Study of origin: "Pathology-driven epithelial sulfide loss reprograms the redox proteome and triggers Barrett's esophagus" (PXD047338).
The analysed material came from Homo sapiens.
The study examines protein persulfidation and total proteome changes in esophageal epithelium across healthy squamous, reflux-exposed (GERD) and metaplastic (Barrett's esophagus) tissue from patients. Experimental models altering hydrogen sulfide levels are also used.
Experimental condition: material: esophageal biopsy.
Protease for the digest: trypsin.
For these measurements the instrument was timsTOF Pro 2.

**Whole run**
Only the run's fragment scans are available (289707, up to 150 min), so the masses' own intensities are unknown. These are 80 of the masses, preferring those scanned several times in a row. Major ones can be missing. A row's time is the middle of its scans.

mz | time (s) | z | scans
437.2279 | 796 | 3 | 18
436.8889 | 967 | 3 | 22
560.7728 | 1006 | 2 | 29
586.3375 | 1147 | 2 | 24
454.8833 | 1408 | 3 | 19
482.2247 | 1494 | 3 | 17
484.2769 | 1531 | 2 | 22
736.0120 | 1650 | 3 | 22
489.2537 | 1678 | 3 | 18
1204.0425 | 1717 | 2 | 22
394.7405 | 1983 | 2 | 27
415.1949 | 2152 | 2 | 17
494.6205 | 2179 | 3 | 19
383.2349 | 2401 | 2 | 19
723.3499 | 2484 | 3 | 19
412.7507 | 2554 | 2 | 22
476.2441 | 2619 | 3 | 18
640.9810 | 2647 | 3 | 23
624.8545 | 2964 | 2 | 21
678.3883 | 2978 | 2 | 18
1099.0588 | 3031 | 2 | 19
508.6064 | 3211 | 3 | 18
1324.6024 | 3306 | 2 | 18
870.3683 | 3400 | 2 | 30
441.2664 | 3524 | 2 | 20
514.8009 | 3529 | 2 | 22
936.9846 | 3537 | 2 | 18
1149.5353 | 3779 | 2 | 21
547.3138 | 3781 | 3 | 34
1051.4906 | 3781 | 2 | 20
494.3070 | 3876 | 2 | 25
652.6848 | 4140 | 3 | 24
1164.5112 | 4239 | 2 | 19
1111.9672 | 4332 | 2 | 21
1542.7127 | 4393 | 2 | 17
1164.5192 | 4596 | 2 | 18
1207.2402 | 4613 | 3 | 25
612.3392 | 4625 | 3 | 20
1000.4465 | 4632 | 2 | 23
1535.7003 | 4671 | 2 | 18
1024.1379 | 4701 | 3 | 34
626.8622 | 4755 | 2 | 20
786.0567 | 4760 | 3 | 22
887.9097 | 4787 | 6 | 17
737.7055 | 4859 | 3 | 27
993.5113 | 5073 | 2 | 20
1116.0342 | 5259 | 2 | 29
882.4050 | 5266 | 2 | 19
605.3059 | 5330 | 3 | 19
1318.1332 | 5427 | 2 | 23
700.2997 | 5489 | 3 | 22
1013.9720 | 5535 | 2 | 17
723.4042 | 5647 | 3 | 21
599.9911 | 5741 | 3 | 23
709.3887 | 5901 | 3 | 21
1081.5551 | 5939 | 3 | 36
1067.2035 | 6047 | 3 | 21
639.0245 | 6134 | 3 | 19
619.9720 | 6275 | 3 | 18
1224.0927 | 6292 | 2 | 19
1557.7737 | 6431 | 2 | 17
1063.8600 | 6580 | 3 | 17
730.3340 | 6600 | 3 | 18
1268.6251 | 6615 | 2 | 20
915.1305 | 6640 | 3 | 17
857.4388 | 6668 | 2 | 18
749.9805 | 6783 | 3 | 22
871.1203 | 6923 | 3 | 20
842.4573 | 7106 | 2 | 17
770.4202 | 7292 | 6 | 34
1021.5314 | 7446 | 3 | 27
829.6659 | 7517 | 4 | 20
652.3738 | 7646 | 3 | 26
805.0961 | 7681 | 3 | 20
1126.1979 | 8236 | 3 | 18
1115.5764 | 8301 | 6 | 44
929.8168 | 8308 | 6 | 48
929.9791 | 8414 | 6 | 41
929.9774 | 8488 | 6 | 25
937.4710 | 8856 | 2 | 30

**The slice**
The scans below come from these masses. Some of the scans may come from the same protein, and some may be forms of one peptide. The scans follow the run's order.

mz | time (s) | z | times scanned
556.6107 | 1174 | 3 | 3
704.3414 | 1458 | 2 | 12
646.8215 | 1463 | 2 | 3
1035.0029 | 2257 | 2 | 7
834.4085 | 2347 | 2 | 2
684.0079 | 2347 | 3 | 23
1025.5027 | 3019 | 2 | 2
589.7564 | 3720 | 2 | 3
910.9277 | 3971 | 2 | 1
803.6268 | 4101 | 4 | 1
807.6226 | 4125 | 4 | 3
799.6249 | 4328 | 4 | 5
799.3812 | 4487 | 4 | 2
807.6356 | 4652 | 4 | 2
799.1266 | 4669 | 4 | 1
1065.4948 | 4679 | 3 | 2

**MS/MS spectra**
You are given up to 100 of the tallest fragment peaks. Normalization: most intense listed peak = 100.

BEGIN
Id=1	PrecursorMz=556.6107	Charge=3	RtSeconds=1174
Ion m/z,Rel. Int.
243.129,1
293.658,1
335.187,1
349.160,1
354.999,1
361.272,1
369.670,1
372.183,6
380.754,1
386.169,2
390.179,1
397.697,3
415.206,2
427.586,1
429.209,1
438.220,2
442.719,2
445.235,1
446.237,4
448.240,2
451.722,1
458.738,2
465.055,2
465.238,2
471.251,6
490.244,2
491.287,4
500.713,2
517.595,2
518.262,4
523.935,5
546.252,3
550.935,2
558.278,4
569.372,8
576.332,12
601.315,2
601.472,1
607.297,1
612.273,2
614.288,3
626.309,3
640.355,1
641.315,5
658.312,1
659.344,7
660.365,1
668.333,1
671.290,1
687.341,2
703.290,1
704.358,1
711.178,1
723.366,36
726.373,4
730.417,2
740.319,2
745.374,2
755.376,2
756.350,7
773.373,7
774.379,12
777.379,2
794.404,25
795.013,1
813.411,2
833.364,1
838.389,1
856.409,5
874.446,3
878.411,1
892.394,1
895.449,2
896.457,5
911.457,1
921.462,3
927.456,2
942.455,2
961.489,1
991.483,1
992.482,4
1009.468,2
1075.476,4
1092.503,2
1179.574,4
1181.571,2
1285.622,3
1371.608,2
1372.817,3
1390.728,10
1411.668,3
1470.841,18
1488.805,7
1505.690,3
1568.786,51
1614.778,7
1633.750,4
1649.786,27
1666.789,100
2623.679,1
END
Peptide: NKEVSTNTAM(+15.99)IQTSK
Certainty: 99%
Could also be: -
From: Keratin, type I cytoskeletal 13 (KRT13, P13646) (or a close relative), a common contaminant
What each peak is: 335.19 (y3); 372.18 (b3); 397.70 (y7^2); 429.21 (b8-17^2); 445.24 (y4-18); 448.24 (y8^2); 471.25 (b4); 550.94 (p-17^3); 558.28 (b5); 576.33 (y5); 641.32 (b6-18); 658.31 (b12-18^2); 659.34 (b6); 723.37 (y6); 745.37 (a7); 755.38 (b7-18); 756.35 (b7-17); 773.37 (b7); 777.38 (y7-17); 794.40 (y7); 856.41 (b8-18); 878.41 (y8-17); 895.45 (y8); 927.46 (b9-18); 991.48 (y9-18); 992.48 (y9-17); 1075.48 (b10-17); 1092.50 (b10); 1179.57 (y11-18)

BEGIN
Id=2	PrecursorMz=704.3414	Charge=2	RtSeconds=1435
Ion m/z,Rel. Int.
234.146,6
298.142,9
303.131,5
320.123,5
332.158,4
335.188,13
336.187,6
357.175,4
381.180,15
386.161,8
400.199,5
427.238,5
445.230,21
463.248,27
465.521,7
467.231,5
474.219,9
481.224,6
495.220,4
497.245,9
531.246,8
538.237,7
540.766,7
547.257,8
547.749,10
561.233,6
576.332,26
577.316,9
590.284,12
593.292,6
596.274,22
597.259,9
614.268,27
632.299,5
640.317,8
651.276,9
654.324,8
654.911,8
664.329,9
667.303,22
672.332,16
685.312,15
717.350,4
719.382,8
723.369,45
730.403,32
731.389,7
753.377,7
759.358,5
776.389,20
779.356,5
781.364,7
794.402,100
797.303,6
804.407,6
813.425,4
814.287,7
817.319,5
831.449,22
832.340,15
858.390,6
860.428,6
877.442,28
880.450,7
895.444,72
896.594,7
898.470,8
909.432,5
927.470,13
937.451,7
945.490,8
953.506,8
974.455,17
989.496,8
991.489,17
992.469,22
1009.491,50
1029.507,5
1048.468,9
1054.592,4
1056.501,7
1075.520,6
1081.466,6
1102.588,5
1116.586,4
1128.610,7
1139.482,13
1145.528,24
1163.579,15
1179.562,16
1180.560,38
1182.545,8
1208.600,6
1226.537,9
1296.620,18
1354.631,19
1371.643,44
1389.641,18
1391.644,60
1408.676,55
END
Compared with scan 1, this peptide measures about 260.14 Da lighter. Recurring here: that scan's y3, y5, y6, y7 and y8.
Peptide: EVST(-18.01)NTAM(+15.99)IQTSK
Certainty: 55%
Could also be: EVS(-18.01)TNTAM(+15.99)IQTSK, 30%
The fragments leave the site open.
From: Keratin, type I cytoskeletal 13 (KRT13, P13646) (or a close relative), a common contaminant
What each peak is for the leading candidate: 234.15 (y2); 298.14 (b3-18); 320.12 (internal TAM(+15.99)); 335.19 (y3); 381.18 (b4-18); 463.25 (y4); 495.22 (b5-18); 576.33 (y5); 590.28 (y11^2); 614.27 (b6); 667.30 (b7-18); 685.31 (b7); 723.37 (y6); 730.40 (y7-64); 776.39 (y7-18); 794.40 (y7); 831.45 (y8-64); 832.34 (b8); 877.44 (y8-18); 895.44 (y8); 945.49 (y9-64); 991.49 (y9-18); 992.47 (y9-17); 1009.49 (y9); 1179.56 (y11)

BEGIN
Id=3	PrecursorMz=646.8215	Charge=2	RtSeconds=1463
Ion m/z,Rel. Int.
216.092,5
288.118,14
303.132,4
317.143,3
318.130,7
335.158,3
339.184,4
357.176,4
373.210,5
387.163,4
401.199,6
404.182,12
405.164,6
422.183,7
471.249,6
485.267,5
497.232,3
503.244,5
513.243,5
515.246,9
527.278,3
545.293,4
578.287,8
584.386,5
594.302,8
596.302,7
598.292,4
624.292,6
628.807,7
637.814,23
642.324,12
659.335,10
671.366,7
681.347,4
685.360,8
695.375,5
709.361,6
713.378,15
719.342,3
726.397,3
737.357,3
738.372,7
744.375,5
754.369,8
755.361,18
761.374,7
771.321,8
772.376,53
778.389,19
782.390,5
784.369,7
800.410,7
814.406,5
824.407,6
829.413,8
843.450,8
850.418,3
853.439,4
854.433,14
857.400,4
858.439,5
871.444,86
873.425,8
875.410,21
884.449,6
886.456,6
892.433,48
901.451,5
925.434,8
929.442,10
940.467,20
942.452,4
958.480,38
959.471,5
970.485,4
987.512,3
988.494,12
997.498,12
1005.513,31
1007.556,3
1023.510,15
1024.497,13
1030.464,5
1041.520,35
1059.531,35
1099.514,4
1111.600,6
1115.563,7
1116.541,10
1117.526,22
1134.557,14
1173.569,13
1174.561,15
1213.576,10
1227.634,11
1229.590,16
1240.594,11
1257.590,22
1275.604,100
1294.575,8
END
Peptide: SAELNKEVSTNT
Certainty: 99%
Could also be: -
From: Keratin, type I cytoskeletal 13 (KRT13, P13646) (or a close relative), a common contaminant
What each peak is: 288.12 (b3); 317.14 (y3-18); 318.13 (y3-17); 335.16 (y3); 357.18 (internal ELN); 401.20 (b4); 404.18 (y4-18); 405.16 (y4-17); 422.18 (y4); 485.27 (internal ELNK); 497.23 (b5-18); 503.24 (y5-18); 515.25 (b5); 578.29 (b11-18^2); 594.30 (y11-18^2); 637.81 (p-18^2); 754.37 (b7-18); 755.36 (b7-17); 761.37 (y7-17); 772.38 (b7); 778.39 (y7); 843.45 (a8); 853.44 (b8-18); 854.43 (b8-17); 871.44 (b8); 875.41 (y8-17); 892.43 (y8); 940.47 (b9-18); 958.48 (b9); 987.51 (y9-18); 988.49 (y9-17); 1005.51 (y9); 1041.52 (b10-18); 1059.53 (b10); 1116.54 (y10-18); 1117.53 (y10-17); 1134.56 (y10); 1173.57 (b11)

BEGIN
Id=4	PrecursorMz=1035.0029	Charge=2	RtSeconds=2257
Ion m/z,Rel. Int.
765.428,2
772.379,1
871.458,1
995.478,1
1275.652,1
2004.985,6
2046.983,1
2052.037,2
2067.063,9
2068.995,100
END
Peptide: SAELNKEVSTN(+0.98)TAM(+15.99)IQTSK
Certainty: 30%
Could also be: SAELNKEVSTNTAM(+15.99)IQ(+0.98)TSK, 10%; SAELNKEVSTNTAM(+15.99)IQTSK as its M+1 isotope, 10%
From: Keratin, type I cytoskeletal 13 (KRT13, P13646) (or a close relative), a common contaminant, if the peptide is right
What each peak is for the leading candidate: 772.38 (b7); 871.46 (b8); 2069.00 (p)

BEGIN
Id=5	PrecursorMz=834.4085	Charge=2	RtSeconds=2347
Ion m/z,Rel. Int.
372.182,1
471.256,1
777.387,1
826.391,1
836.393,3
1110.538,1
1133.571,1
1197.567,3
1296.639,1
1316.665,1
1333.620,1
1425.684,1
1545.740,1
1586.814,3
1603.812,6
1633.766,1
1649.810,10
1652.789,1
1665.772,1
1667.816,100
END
Peptide: NKEVSTNTAM(+15.99)IQTSK
Certainty: 90%
Could also be: -
From: Keratin, type I cytoskeletal 13 (KRT13, P13646) (or a close relative), a common contaminant
What each peak is: 372.18 (b3); 471.26 (b4); 777.39 (y14^2); 1110.54 (y10); 1133.57 (y11-64); 1197.57 (y11); 1296.64 (y12); 1333.62 (b12); 1425.68 (y13); 1667.82 (p)

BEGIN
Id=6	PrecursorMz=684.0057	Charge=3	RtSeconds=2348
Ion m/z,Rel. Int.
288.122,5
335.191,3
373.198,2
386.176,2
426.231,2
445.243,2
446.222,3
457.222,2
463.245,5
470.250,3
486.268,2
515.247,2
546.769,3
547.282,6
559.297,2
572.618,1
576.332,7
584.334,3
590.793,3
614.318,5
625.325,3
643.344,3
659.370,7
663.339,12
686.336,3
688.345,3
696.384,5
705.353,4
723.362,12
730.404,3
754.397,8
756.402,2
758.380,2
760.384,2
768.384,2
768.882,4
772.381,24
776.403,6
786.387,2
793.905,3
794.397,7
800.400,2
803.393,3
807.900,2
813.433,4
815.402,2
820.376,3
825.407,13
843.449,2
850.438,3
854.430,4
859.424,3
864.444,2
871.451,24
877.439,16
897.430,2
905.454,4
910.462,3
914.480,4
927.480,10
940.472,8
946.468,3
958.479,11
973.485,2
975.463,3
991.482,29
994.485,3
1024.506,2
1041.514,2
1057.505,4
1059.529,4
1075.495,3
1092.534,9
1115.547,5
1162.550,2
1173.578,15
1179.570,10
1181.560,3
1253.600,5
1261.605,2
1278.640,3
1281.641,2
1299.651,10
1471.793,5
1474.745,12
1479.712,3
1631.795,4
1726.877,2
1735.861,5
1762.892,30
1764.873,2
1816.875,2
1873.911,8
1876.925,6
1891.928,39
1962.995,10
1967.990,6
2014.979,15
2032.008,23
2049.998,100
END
Against scan 1, this peptide measures about 382.18 Da heavier. Shared peaks include scan 1's y3, y5, y6 and y7.
Peptide: SAELNKEVSTNT(-18.01)AM(+15.99)IQTSK
Certainty: 85%
Could also be: -
From: Keratin, type I cytoskeletal 13 (KRT13, P13646) (or a close relative), a common contaminant
What each peak is: 288.12 (b3); 335.19 (y3); 445.24 (y4-18); 446.22 (y4-17); 463.25 (y4); 515.25 (b5); 546.77 (y10^2); 576.33 (y5); 625.33 (b6-18); 643.34 (b6); 659.37 (y6-64); 705.35 (y6-18); 723.36 (y6); 730.40 (y7-64); 768.38 (y14^2); 772.38 (b7); 776.40 (y7-18); 794.40 (y7); 825.41 (y15^2); 843.45 (a8); 854.43 (b8-17); 859.42 (y8-18); 871.45 (b8); 877.44 (y8); 927.48 (y9-64); 940.47 (b9-18); 946.47 (y17^2); 958.48 (b9); 973.49 (y9-18); 991.48 (y9); 1041.51 (b10-18); 1059.53 (b10); 1075.50 (y10-17); 1092.53 (y10); 1162.55 (y11-17); 1173.58 (b11); 1179.57 (y11); 1261.61 (y12-17); 1278.64 (y12); 1631.80 (y15-18); 1762.89 (y16); 1816.88 (b17); 1873.91 (y17-18); 1891.93 (y17); 1963.00 (y18); 2050.00 (p)

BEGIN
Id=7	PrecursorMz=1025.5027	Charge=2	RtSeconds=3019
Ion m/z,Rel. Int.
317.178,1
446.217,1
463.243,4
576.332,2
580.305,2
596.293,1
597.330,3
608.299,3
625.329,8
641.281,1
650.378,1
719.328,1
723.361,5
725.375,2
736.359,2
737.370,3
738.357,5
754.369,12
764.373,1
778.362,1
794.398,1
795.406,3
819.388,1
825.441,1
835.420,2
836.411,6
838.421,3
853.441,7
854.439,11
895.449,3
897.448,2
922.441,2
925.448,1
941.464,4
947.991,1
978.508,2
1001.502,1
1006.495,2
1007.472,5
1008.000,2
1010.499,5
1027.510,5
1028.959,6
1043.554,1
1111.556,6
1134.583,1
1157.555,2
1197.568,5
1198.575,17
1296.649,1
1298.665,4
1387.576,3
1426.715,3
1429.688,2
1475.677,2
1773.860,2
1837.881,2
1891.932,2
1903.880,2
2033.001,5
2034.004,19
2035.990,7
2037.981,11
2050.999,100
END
Peptide: SAE(-18.01)LNKEVSTNTAM(+15.99)IQTSK
Certainty: 35%
Could also be: S(-18.01)AELNKEVSTNTAM(+15.99)IQTSK, 25%
The fragments leave the site open.
From: Keratin, type I cytoskeletal 13 (KRT13, P13646) (or a close relative), a common contaminant, if the peptide is right
What each peak is for the leading candidate: 317.18 (y3-18); 446.22 (y4-17); 463.24 (y4); 576.33 (y5); 597.33 (a6); 608.30 (b6-17); 625.33 (b6); 723.36 (y6); 736.36 (b7-18); 754.37 (b7); 794.40 (y7); 825.44 (a8); 835.42 (b8-18); 836.41 (b8-17); 853.44 (b8); 895.45 (y8); 922.44 (b9-18); 1197.57 (y11); 1296.65 (y12); 1891.93 (y17); 1903.88 (b18)

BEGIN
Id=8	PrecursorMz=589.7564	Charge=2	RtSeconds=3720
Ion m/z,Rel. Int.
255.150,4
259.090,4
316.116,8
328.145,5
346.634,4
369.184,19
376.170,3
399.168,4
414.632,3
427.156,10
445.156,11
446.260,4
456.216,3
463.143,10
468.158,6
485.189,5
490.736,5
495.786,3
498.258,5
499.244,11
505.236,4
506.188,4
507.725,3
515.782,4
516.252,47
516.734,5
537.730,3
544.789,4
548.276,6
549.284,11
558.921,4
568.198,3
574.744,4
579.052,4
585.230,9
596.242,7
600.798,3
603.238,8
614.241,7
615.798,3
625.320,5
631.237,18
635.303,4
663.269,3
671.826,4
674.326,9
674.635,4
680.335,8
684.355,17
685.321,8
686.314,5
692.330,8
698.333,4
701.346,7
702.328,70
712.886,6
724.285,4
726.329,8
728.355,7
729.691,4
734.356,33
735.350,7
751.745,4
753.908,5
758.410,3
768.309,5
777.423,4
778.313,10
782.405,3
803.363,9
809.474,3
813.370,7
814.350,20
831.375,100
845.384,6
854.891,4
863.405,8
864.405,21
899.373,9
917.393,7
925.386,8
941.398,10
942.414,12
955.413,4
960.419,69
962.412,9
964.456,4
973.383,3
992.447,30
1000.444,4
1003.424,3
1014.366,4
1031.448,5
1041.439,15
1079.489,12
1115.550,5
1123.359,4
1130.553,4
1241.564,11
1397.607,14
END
Peptide: unknown

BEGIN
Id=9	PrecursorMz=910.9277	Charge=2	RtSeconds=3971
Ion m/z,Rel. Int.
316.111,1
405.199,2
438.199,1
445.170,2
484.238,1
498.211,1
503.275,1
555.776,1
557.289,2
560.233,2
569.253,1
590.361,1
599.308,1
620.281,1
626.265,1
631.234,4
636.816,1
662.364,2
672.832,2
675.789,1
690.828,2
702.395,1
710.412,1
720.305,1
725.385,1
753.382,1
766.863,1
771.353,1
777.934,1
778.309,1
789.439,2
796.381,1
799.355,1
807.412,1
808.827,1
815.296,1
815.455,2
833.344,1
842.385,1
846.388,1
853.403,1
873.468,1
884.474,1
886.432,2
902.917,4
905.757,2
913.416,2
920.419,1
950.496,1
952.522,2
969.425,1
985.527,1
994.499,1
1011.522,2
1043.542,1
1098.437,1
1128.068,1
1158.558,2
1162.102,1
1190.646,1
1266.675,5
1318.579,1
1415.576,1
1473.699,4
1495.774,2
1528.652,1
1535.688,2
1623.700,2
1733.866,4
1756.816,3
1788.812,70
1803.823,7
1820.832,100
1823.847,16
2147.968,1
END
Peptide: DAEEWFH(+15.99)TKSAELNK
Certainty: 35%
Could also be: -
From: Keratin, type I cytoskeletal 13 (KRT13, P13646) (or a close relative), a common contaminant, if the peptide is right
What each peak is: 316.11 (b3); 503.28 (y4); 557.29 (y5-17); 631.23 (b5); 753.38 (y12^2); 778.31 (b6); 789.44 (y7); 853.40 (y14^2); 873.47 (y8-17); 1043.54 (y9); 1318.58 (b11); 1820.83 (p)

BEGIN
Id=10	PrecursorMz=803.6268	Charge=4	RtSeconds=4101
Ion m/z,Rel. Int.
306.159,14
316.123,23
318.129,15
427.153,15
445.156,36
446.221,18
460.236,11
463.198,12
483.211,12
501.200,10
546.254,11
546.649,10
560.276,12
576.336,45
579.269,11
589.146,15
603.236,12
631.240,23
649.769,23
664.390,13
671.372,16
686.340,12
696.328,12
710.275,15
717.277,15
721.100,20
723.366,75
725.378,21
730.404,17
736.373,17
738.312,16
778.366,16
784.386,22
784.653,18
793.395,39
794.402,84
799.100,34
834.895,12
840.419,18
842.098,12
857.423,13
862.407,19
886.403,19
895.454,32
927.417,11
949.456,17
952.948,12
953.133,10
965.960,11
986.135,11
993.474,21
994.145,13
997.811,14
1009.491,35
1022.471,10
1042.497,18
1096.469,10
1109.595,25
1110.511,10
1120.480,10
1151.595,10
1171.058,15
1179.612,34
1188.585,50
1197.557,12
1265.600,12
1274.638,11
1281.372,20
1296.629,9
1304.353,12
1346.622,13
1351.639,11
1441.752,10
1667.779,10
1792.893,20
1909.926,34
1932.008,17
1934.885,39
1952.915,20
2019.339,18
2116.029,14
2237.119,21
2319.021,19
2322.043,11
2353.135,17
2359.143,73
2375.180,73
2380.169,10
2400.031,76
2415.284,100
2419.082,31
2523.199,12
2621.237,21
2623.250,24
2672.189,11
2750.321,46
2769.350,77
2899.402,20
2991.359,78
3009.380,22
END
Compared with scan 1, the neutral mass is about 1543.67 Da heavier. Shared peaks include scan 1's y5, y6, y7 and y8.
Peptide: DAEEWFHTKSAELNKEVSTNTAM(+15.99)IQTSK
Certainty: 90%
Could also be: -
From: Keratin, type I cytoskeletal 13 (KRT13, P13646) (or a close relative), a common contaminant
What each peak is: 427.15 (b4-18); 445.16 (b4); 446.22 (y4-17); 463.20 (internal EWF); 576.34 (y5); 603.24 (a5); 631.24 (b5); 723.37 (y6); 730.40 (y7-64); 794.40 (y7); 895.45 (y8); 949.46 (b16-18^2); 993.47 (b26^3); 1009.49 (y9); 1022.47 (b27^3); 1042.50 (b18-18^2); 1197.56 (y11); 1296.63 (y12); 1909.93 (y17); 2750.32 (y24-17)

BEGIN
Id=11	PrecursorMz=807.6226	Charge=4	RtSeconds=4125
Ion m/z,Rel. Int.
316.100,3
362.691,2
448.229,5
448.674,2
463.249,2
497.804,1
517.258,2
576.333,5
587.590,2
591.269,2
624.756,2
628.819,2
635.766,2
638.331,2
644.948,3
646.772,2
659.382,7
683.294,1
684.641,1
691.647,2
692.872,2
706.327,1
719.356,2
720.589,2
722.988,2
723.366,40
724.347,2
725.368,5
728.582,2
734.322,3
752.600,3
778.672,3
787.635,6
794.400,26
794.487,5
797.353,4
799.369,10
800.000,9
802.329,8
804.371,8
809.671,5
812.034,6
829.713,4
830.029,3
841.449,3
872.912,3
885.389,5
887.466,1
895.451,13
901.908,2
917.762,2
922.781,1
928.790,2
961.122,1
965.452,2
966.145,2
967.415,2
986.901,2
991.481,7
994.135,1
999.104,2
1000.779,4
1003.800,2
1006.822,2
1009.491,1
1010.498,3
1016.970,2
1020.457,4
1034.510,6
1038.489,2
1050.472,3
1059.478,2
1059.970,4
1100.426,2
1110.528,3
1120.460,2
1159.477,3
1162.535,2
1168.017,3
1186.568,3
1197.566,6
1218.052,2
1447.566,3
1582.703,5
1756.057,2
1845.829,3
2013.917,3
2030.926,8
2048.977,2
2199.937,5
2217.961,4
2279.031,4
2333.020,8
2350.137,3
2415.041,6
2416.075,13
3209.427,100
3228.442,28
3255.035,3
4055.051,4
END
Peptide: DAEEW(+15.99)FHTKSAELNKEVSTNTAM(+15.99)IQTSK
Certainty: 30%
Could also be: -
From: Keratin, type I cytoskeletal 13 (KRT13, P13646) (or a close relative), a common contaminant, if the peptide is right
What each peak is: 448.23 (y8^2); 463.25 (y4); 576.33 (y5); 706.33 (y6-17); 723.37 (y6); 794.40 (y7); 812.03 (b21^3); 895.45 (y8); 901.91 (b15^2); 991.48 (y9-18); 1009.49 (y9); 1034.51 (y19^2); 1050.47 (b18-18^2); 1059.48 (b18^2); 1110.53 (y10); 1197.57 (y11); 2013.92 (b17-17); 2030.93 (b17); 2333.02 (b20); 2416.08 (b21-18)

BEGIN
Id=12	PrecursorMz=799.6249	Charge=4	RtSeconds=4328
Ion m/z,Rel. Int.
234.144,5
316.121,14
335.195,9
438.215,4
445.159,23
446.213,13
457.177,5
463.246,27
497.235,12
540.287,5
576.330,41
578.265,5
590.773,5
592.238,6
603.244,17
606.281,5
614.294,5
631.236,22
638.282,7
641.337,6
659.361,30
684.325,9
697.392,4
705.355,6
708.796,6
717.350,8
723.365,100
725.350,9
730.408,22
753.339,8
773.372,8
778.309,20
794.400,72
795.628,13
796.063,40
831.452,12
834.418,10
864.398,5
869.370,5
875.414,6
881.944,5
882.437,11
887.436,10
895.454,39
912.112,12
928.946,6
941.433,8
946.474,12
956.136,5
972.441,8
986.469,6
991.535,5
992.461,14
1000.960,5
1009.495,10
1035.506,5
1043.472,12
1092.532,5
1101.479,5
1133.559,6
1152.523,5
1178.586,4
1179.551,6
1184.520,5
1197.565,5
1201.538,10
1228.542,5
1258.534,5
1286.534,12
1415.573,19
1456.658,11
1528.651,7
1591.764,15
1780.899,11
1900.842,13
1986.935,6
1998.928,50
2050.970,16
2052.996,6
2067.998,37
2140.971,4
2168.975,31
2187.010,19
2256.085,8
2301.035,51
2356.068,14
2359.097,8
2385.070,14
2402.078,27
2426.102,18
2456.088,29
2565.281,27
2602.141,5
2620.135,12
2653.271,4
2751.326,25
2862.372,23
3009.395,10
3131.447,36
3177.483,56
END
Against scan 10, this peptide measures about 16.01 Da lighter. The peaks in common include scan 10's b4, b5 and y5.
Peptide: DAEEWFHTKSAELNKEVSTNTAMIQTSK
Certainty: 90%
Could also be: -
From: Keratin, type I cytoskeletal 13 (KRT13, P13646) (or a close relative), a common contaminant
What each peak is: 234.14 (y2); 335.20 (y3); 445.16 (b4); 463.25 (y4); 576.33 (y5); 603.24 (a5); 631.24 (b5); 705.36 (y13^2); 778.31 (b6); 2565.28 (y23); 2602.14 (b23-18); 2751.33 (y24); 2862.37 (y25-18)

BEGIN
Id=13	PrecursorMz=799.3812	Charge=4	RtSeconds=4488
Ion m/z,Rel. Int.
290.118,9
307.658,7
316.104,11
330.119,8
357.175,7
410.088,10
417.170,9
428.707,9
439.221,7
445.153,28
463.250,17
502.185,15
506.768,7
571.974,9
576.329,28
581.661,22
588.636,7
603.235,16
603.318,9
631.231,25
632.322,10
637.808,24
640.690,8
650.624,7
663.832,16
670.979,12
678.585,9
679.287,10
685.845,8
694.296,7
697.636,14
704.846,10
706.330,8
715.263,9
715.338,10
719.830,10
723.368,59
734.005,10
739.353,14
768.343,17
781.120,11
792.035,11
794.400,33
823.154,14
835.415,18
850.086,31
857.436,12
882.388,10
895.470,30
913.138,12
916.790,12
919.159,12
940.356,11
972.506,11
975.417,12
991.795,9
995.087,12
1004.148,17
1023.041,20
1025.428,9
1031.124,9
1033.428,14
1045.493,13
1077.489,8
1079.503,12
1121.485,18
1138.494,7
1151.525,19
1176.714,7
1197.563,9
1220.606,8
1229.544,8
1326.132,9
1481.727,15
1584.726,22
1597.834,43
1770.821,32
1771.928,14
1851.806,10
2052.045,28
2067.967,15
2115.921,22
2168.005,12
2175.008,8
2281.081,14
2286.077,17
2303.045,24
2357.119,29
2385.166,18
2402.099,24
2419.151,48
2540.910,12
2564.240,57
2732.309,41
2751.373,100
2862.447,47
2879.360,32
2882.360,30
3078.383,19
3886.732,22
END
Peptide: DAEEWFHTKSAELN(-17.03)KEVSTNTAM(+15.99)IQTSK
Certainty: 30%
Could also be: -
From: Keratin, type I cytoskeletal 13 (KRT13, P13646) (or a close relative), a common contaminant, if the peptide is right
What each peak is: 439.22 (y8-18^2); 445.15 (b4); 463.25 (y4); 576.33 (y5); 588.64 (y16^3); 603.24 (a5); 631.23 (b5); 706.33 (y6-17); 723.37 (y6); 794.40 (y7); 1197.56 (y11); 2168.01 (b19-18); 2564.24 (y23); 2732.31 (y24-18); 2879.36 (y25)

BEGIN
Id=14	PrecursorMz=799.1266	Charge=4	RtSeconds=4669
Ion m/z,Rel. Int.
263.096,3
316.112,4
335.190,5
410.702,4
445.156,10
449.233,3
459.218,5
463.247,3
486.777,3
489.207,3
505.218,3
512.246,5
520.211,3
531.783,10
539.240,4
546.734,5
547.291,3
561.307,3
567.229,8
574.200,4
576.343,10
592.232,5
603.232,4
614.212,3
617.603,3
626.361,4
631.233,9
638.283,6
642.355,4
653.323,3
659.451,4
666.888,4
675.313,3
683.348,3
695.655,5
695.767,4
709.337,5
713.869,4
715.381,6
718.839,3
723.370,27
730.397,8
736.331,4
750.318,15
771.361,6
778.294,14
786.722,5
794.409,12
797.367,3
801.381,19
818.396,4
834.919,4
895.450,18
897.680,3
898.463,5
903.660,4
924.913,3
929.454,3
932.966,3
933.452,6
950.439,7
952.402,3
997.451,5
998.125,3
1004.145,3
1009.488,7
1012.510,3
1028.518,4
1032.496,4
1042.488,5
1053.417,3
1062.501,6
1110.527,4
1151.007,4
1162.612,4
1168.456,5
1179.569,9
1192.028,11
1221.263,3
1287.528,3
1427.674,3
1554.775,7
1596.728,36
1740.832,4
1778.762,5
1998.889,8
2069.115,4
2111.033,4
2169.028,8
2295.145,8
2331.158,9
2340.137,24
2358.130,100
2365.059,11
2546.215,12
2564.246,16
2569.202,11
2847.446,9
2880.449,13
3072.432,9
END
Peptide: DAEEWFHTKSAELNKEVS(-18.01)TNTAM(+15.99)IQTSK
Certainty: 15%
Could also be: DAEEWFHT(-18.01)KSAELNKEVSTNTAM(+15.99)IQTSK, 5%; DAEEWFHTKS(-18.01)AELNKEVSTNTAM(+15.99)IQTSK, 5%
The fragments leave the site open.
From: Keratin, type I cytoskeletal 13 (KRT13, P13646) (or a close relative), a common contaminant, if the peptide is right
What each peak is for the leading candidate: 316.11 (b3); 335.19 (y3); 445.16 (b4); 463.25 (y4); 576.34 (y5); 631.23 (b5); 723.37 (y6); 778.29 (b6); 794.41 (y7); 895.45 (y8); 1009.49 (y9); 1042.49 (b18^2); 1110.53 (y10); 1179.57 (y11); 1192.03 (b21-17^2); 2546.22 (y23-17)

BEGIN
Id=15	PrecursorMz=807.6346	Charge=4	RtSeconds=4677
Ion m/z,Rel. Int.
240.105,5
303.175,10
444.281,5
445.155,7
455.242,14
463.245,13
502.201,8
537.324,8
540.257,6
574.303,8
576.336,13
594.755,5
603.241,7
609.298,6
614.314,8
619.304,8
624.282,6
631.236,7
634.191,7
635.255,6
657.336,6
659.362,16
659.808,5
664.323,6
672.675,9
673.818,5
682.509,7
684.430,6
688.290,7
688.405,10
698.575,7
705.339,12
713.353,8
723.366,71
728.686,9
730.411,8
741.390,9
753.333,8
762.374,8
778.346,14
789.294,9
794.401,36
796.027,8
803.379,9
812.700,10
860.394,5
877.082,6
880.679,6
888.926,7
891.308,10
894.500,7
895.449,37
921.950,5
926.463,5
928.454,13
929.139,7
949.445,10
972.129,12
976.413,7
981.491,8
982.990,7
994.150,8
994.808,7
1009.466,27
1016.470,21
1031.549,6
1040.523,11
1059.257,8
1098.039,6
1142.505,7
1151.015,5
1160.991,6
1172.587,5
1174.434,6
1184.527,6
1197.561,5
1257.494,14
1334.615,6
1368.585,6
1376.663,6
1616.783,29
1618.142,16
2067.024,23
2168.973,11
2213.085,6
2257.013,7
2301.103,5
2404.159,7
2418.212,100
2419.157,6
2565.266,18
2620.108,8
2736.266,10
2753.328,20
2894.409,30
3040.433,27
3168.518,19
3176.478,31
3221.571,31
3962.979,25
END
Peptide: DAEEW(+15.99)FHTKSAELNKEVSTNTAM(+15.99)IQTSK
Certainty: 25%
Could also be: DAEEWFH(+15.99)TKSAELNKEVSTNTAM(+15.99)IQTSK, 10%
The fragments leave the site open.
From: Keratin, type I cytoskeletal 13 (KRT13, P13646) (or a close relative), a common contaminant, if the peptide is right
What each peak is for the leading candidate: 445.16 (b4); 463.25 (y4); 576.34 (y5); 624.28 (b10^2); 713.35 (y13^2); 723.37 (y6); 778.35 (b20^3); 794.40 (y7); 803.38 (p-17^4); 895.45 (y8); 928.45 (y24^3); 1142.51 (b9-18); 1197.56 (y11); 2894.41 (y25-18)

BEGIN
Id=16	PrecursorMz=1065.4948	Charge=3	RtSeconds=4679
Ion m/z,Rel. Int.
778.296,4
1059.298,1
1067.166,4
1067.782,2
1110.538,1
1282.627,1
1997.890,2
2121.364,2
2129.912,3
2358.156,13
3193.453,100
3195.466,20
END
Peptide: DAEEWFHTKSAELN(-17.03)KEVSTNTAM(+15.99)IQTSK
Certainty: 30%
Could also be: -
From: Keratin, type I cytoskeletal 13 (KRT13, P13646) (or a close relative), a common contaminant, if the peptide is right
What each peak is: 778.30 (b6); 1110.54 (y10); 1282.63 (y23^2); 1997.89 (b17)

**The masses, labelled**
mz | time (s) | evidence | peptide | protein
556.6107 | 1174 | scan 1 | NKEVSTNTAM(+15.99)IQTSK | KRT13 (or a close relative), a contaminant
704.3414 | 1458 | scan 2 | EVST(-18.01)NTAM(+15.99)IQTSK (site uncertain) | KRT13 (or a close relative), a contaminant
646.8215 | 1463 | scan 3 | SAELNKEVSTNT | KRT13 (or a close relative), a contaminant
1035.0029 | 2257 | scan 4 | SAELNKEVSTN(+0.98)TAM(+15.99)IQTSK (only a guess) | KRT13 (or a close relative), a contaminant, if the peptide is right
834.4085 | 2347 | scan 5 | NKEVSTNTAM(+15.99)IQTSK | KRT13 (or a close relative), a contaminant
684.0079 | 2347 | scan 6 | SAELNKEVSTNT(-18.01)AM(+15.99)IQTSK | KRT13 (or a close relative), a contaminant
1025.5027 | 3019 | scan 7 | SAE(-18.01)LNKEVSTNTAM(+15.99)IQTSK (only a guess) | KRT13 (or a close relative), a contaminant, if the peptide is right
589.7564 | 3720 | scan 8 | unlabelled | -
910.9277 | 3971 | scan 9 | DAEEWFH(+15.99)TKSAELNK (only a guess) | KRT13 (or a close relative), a contaminant, if the peptide is right
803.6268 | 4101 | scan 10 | DAEEWFHTKSAELNKEVSTNTAM(+15.99)IQTSK | KRT13 (or a close relative), a contaminant
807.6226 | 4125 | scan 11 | DAEEW(+15.99)FHTKSAELNKEVSTNTAM(+15.99)IQTSK (only a guess) | KRT13 (or a close relative), a contaminant, if the peptide is right
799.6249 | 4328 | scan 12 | DAEEWFHTKSAELNKEVSTNTAMIQTSK | KRT13 (or a close relative), a contaminant
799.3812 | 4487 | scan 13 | DAEEWFHTKSAELN(-17.03)KEVSTNTAM(+15.99)IQTSK (only a guess) | KRT13 (or a close relative), a contaminant, if the peptide is right
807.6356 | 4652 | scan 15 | DAEEW(+15.99)FHTKSAELNKEVSTNTAM(+15.99)IQTSK (only a guess) | KRT13 (or a close relative), a contaminant, if the peptide is right
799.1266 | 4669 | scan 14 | DAEEWFHTKSAELNKEVS(-18.01)TNTAM(+15.99)IQTSK (only a guess) | KRT13 (or a close relative), a contaminant, if the peptide is right
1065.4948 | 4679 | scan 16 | DAEEWFHTKSAELN(-17.03)KEVSTNTAM(+15.99)IQTSK (only a guess) | KRT13 (or a close relative), a contaminant, if the peptide is right

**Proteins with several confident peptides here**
- Scans 1, 2, 3, 5, 6, 10 and 12: 5 peptides of Keratin, type I cytoskeletal 13 (KRT13, P13646), a common contaminant. These scans cover residues 291-318 of its 458 residues. Scans 4, 7, 9, 11, 13, 14, 15 and 16 may belong here too.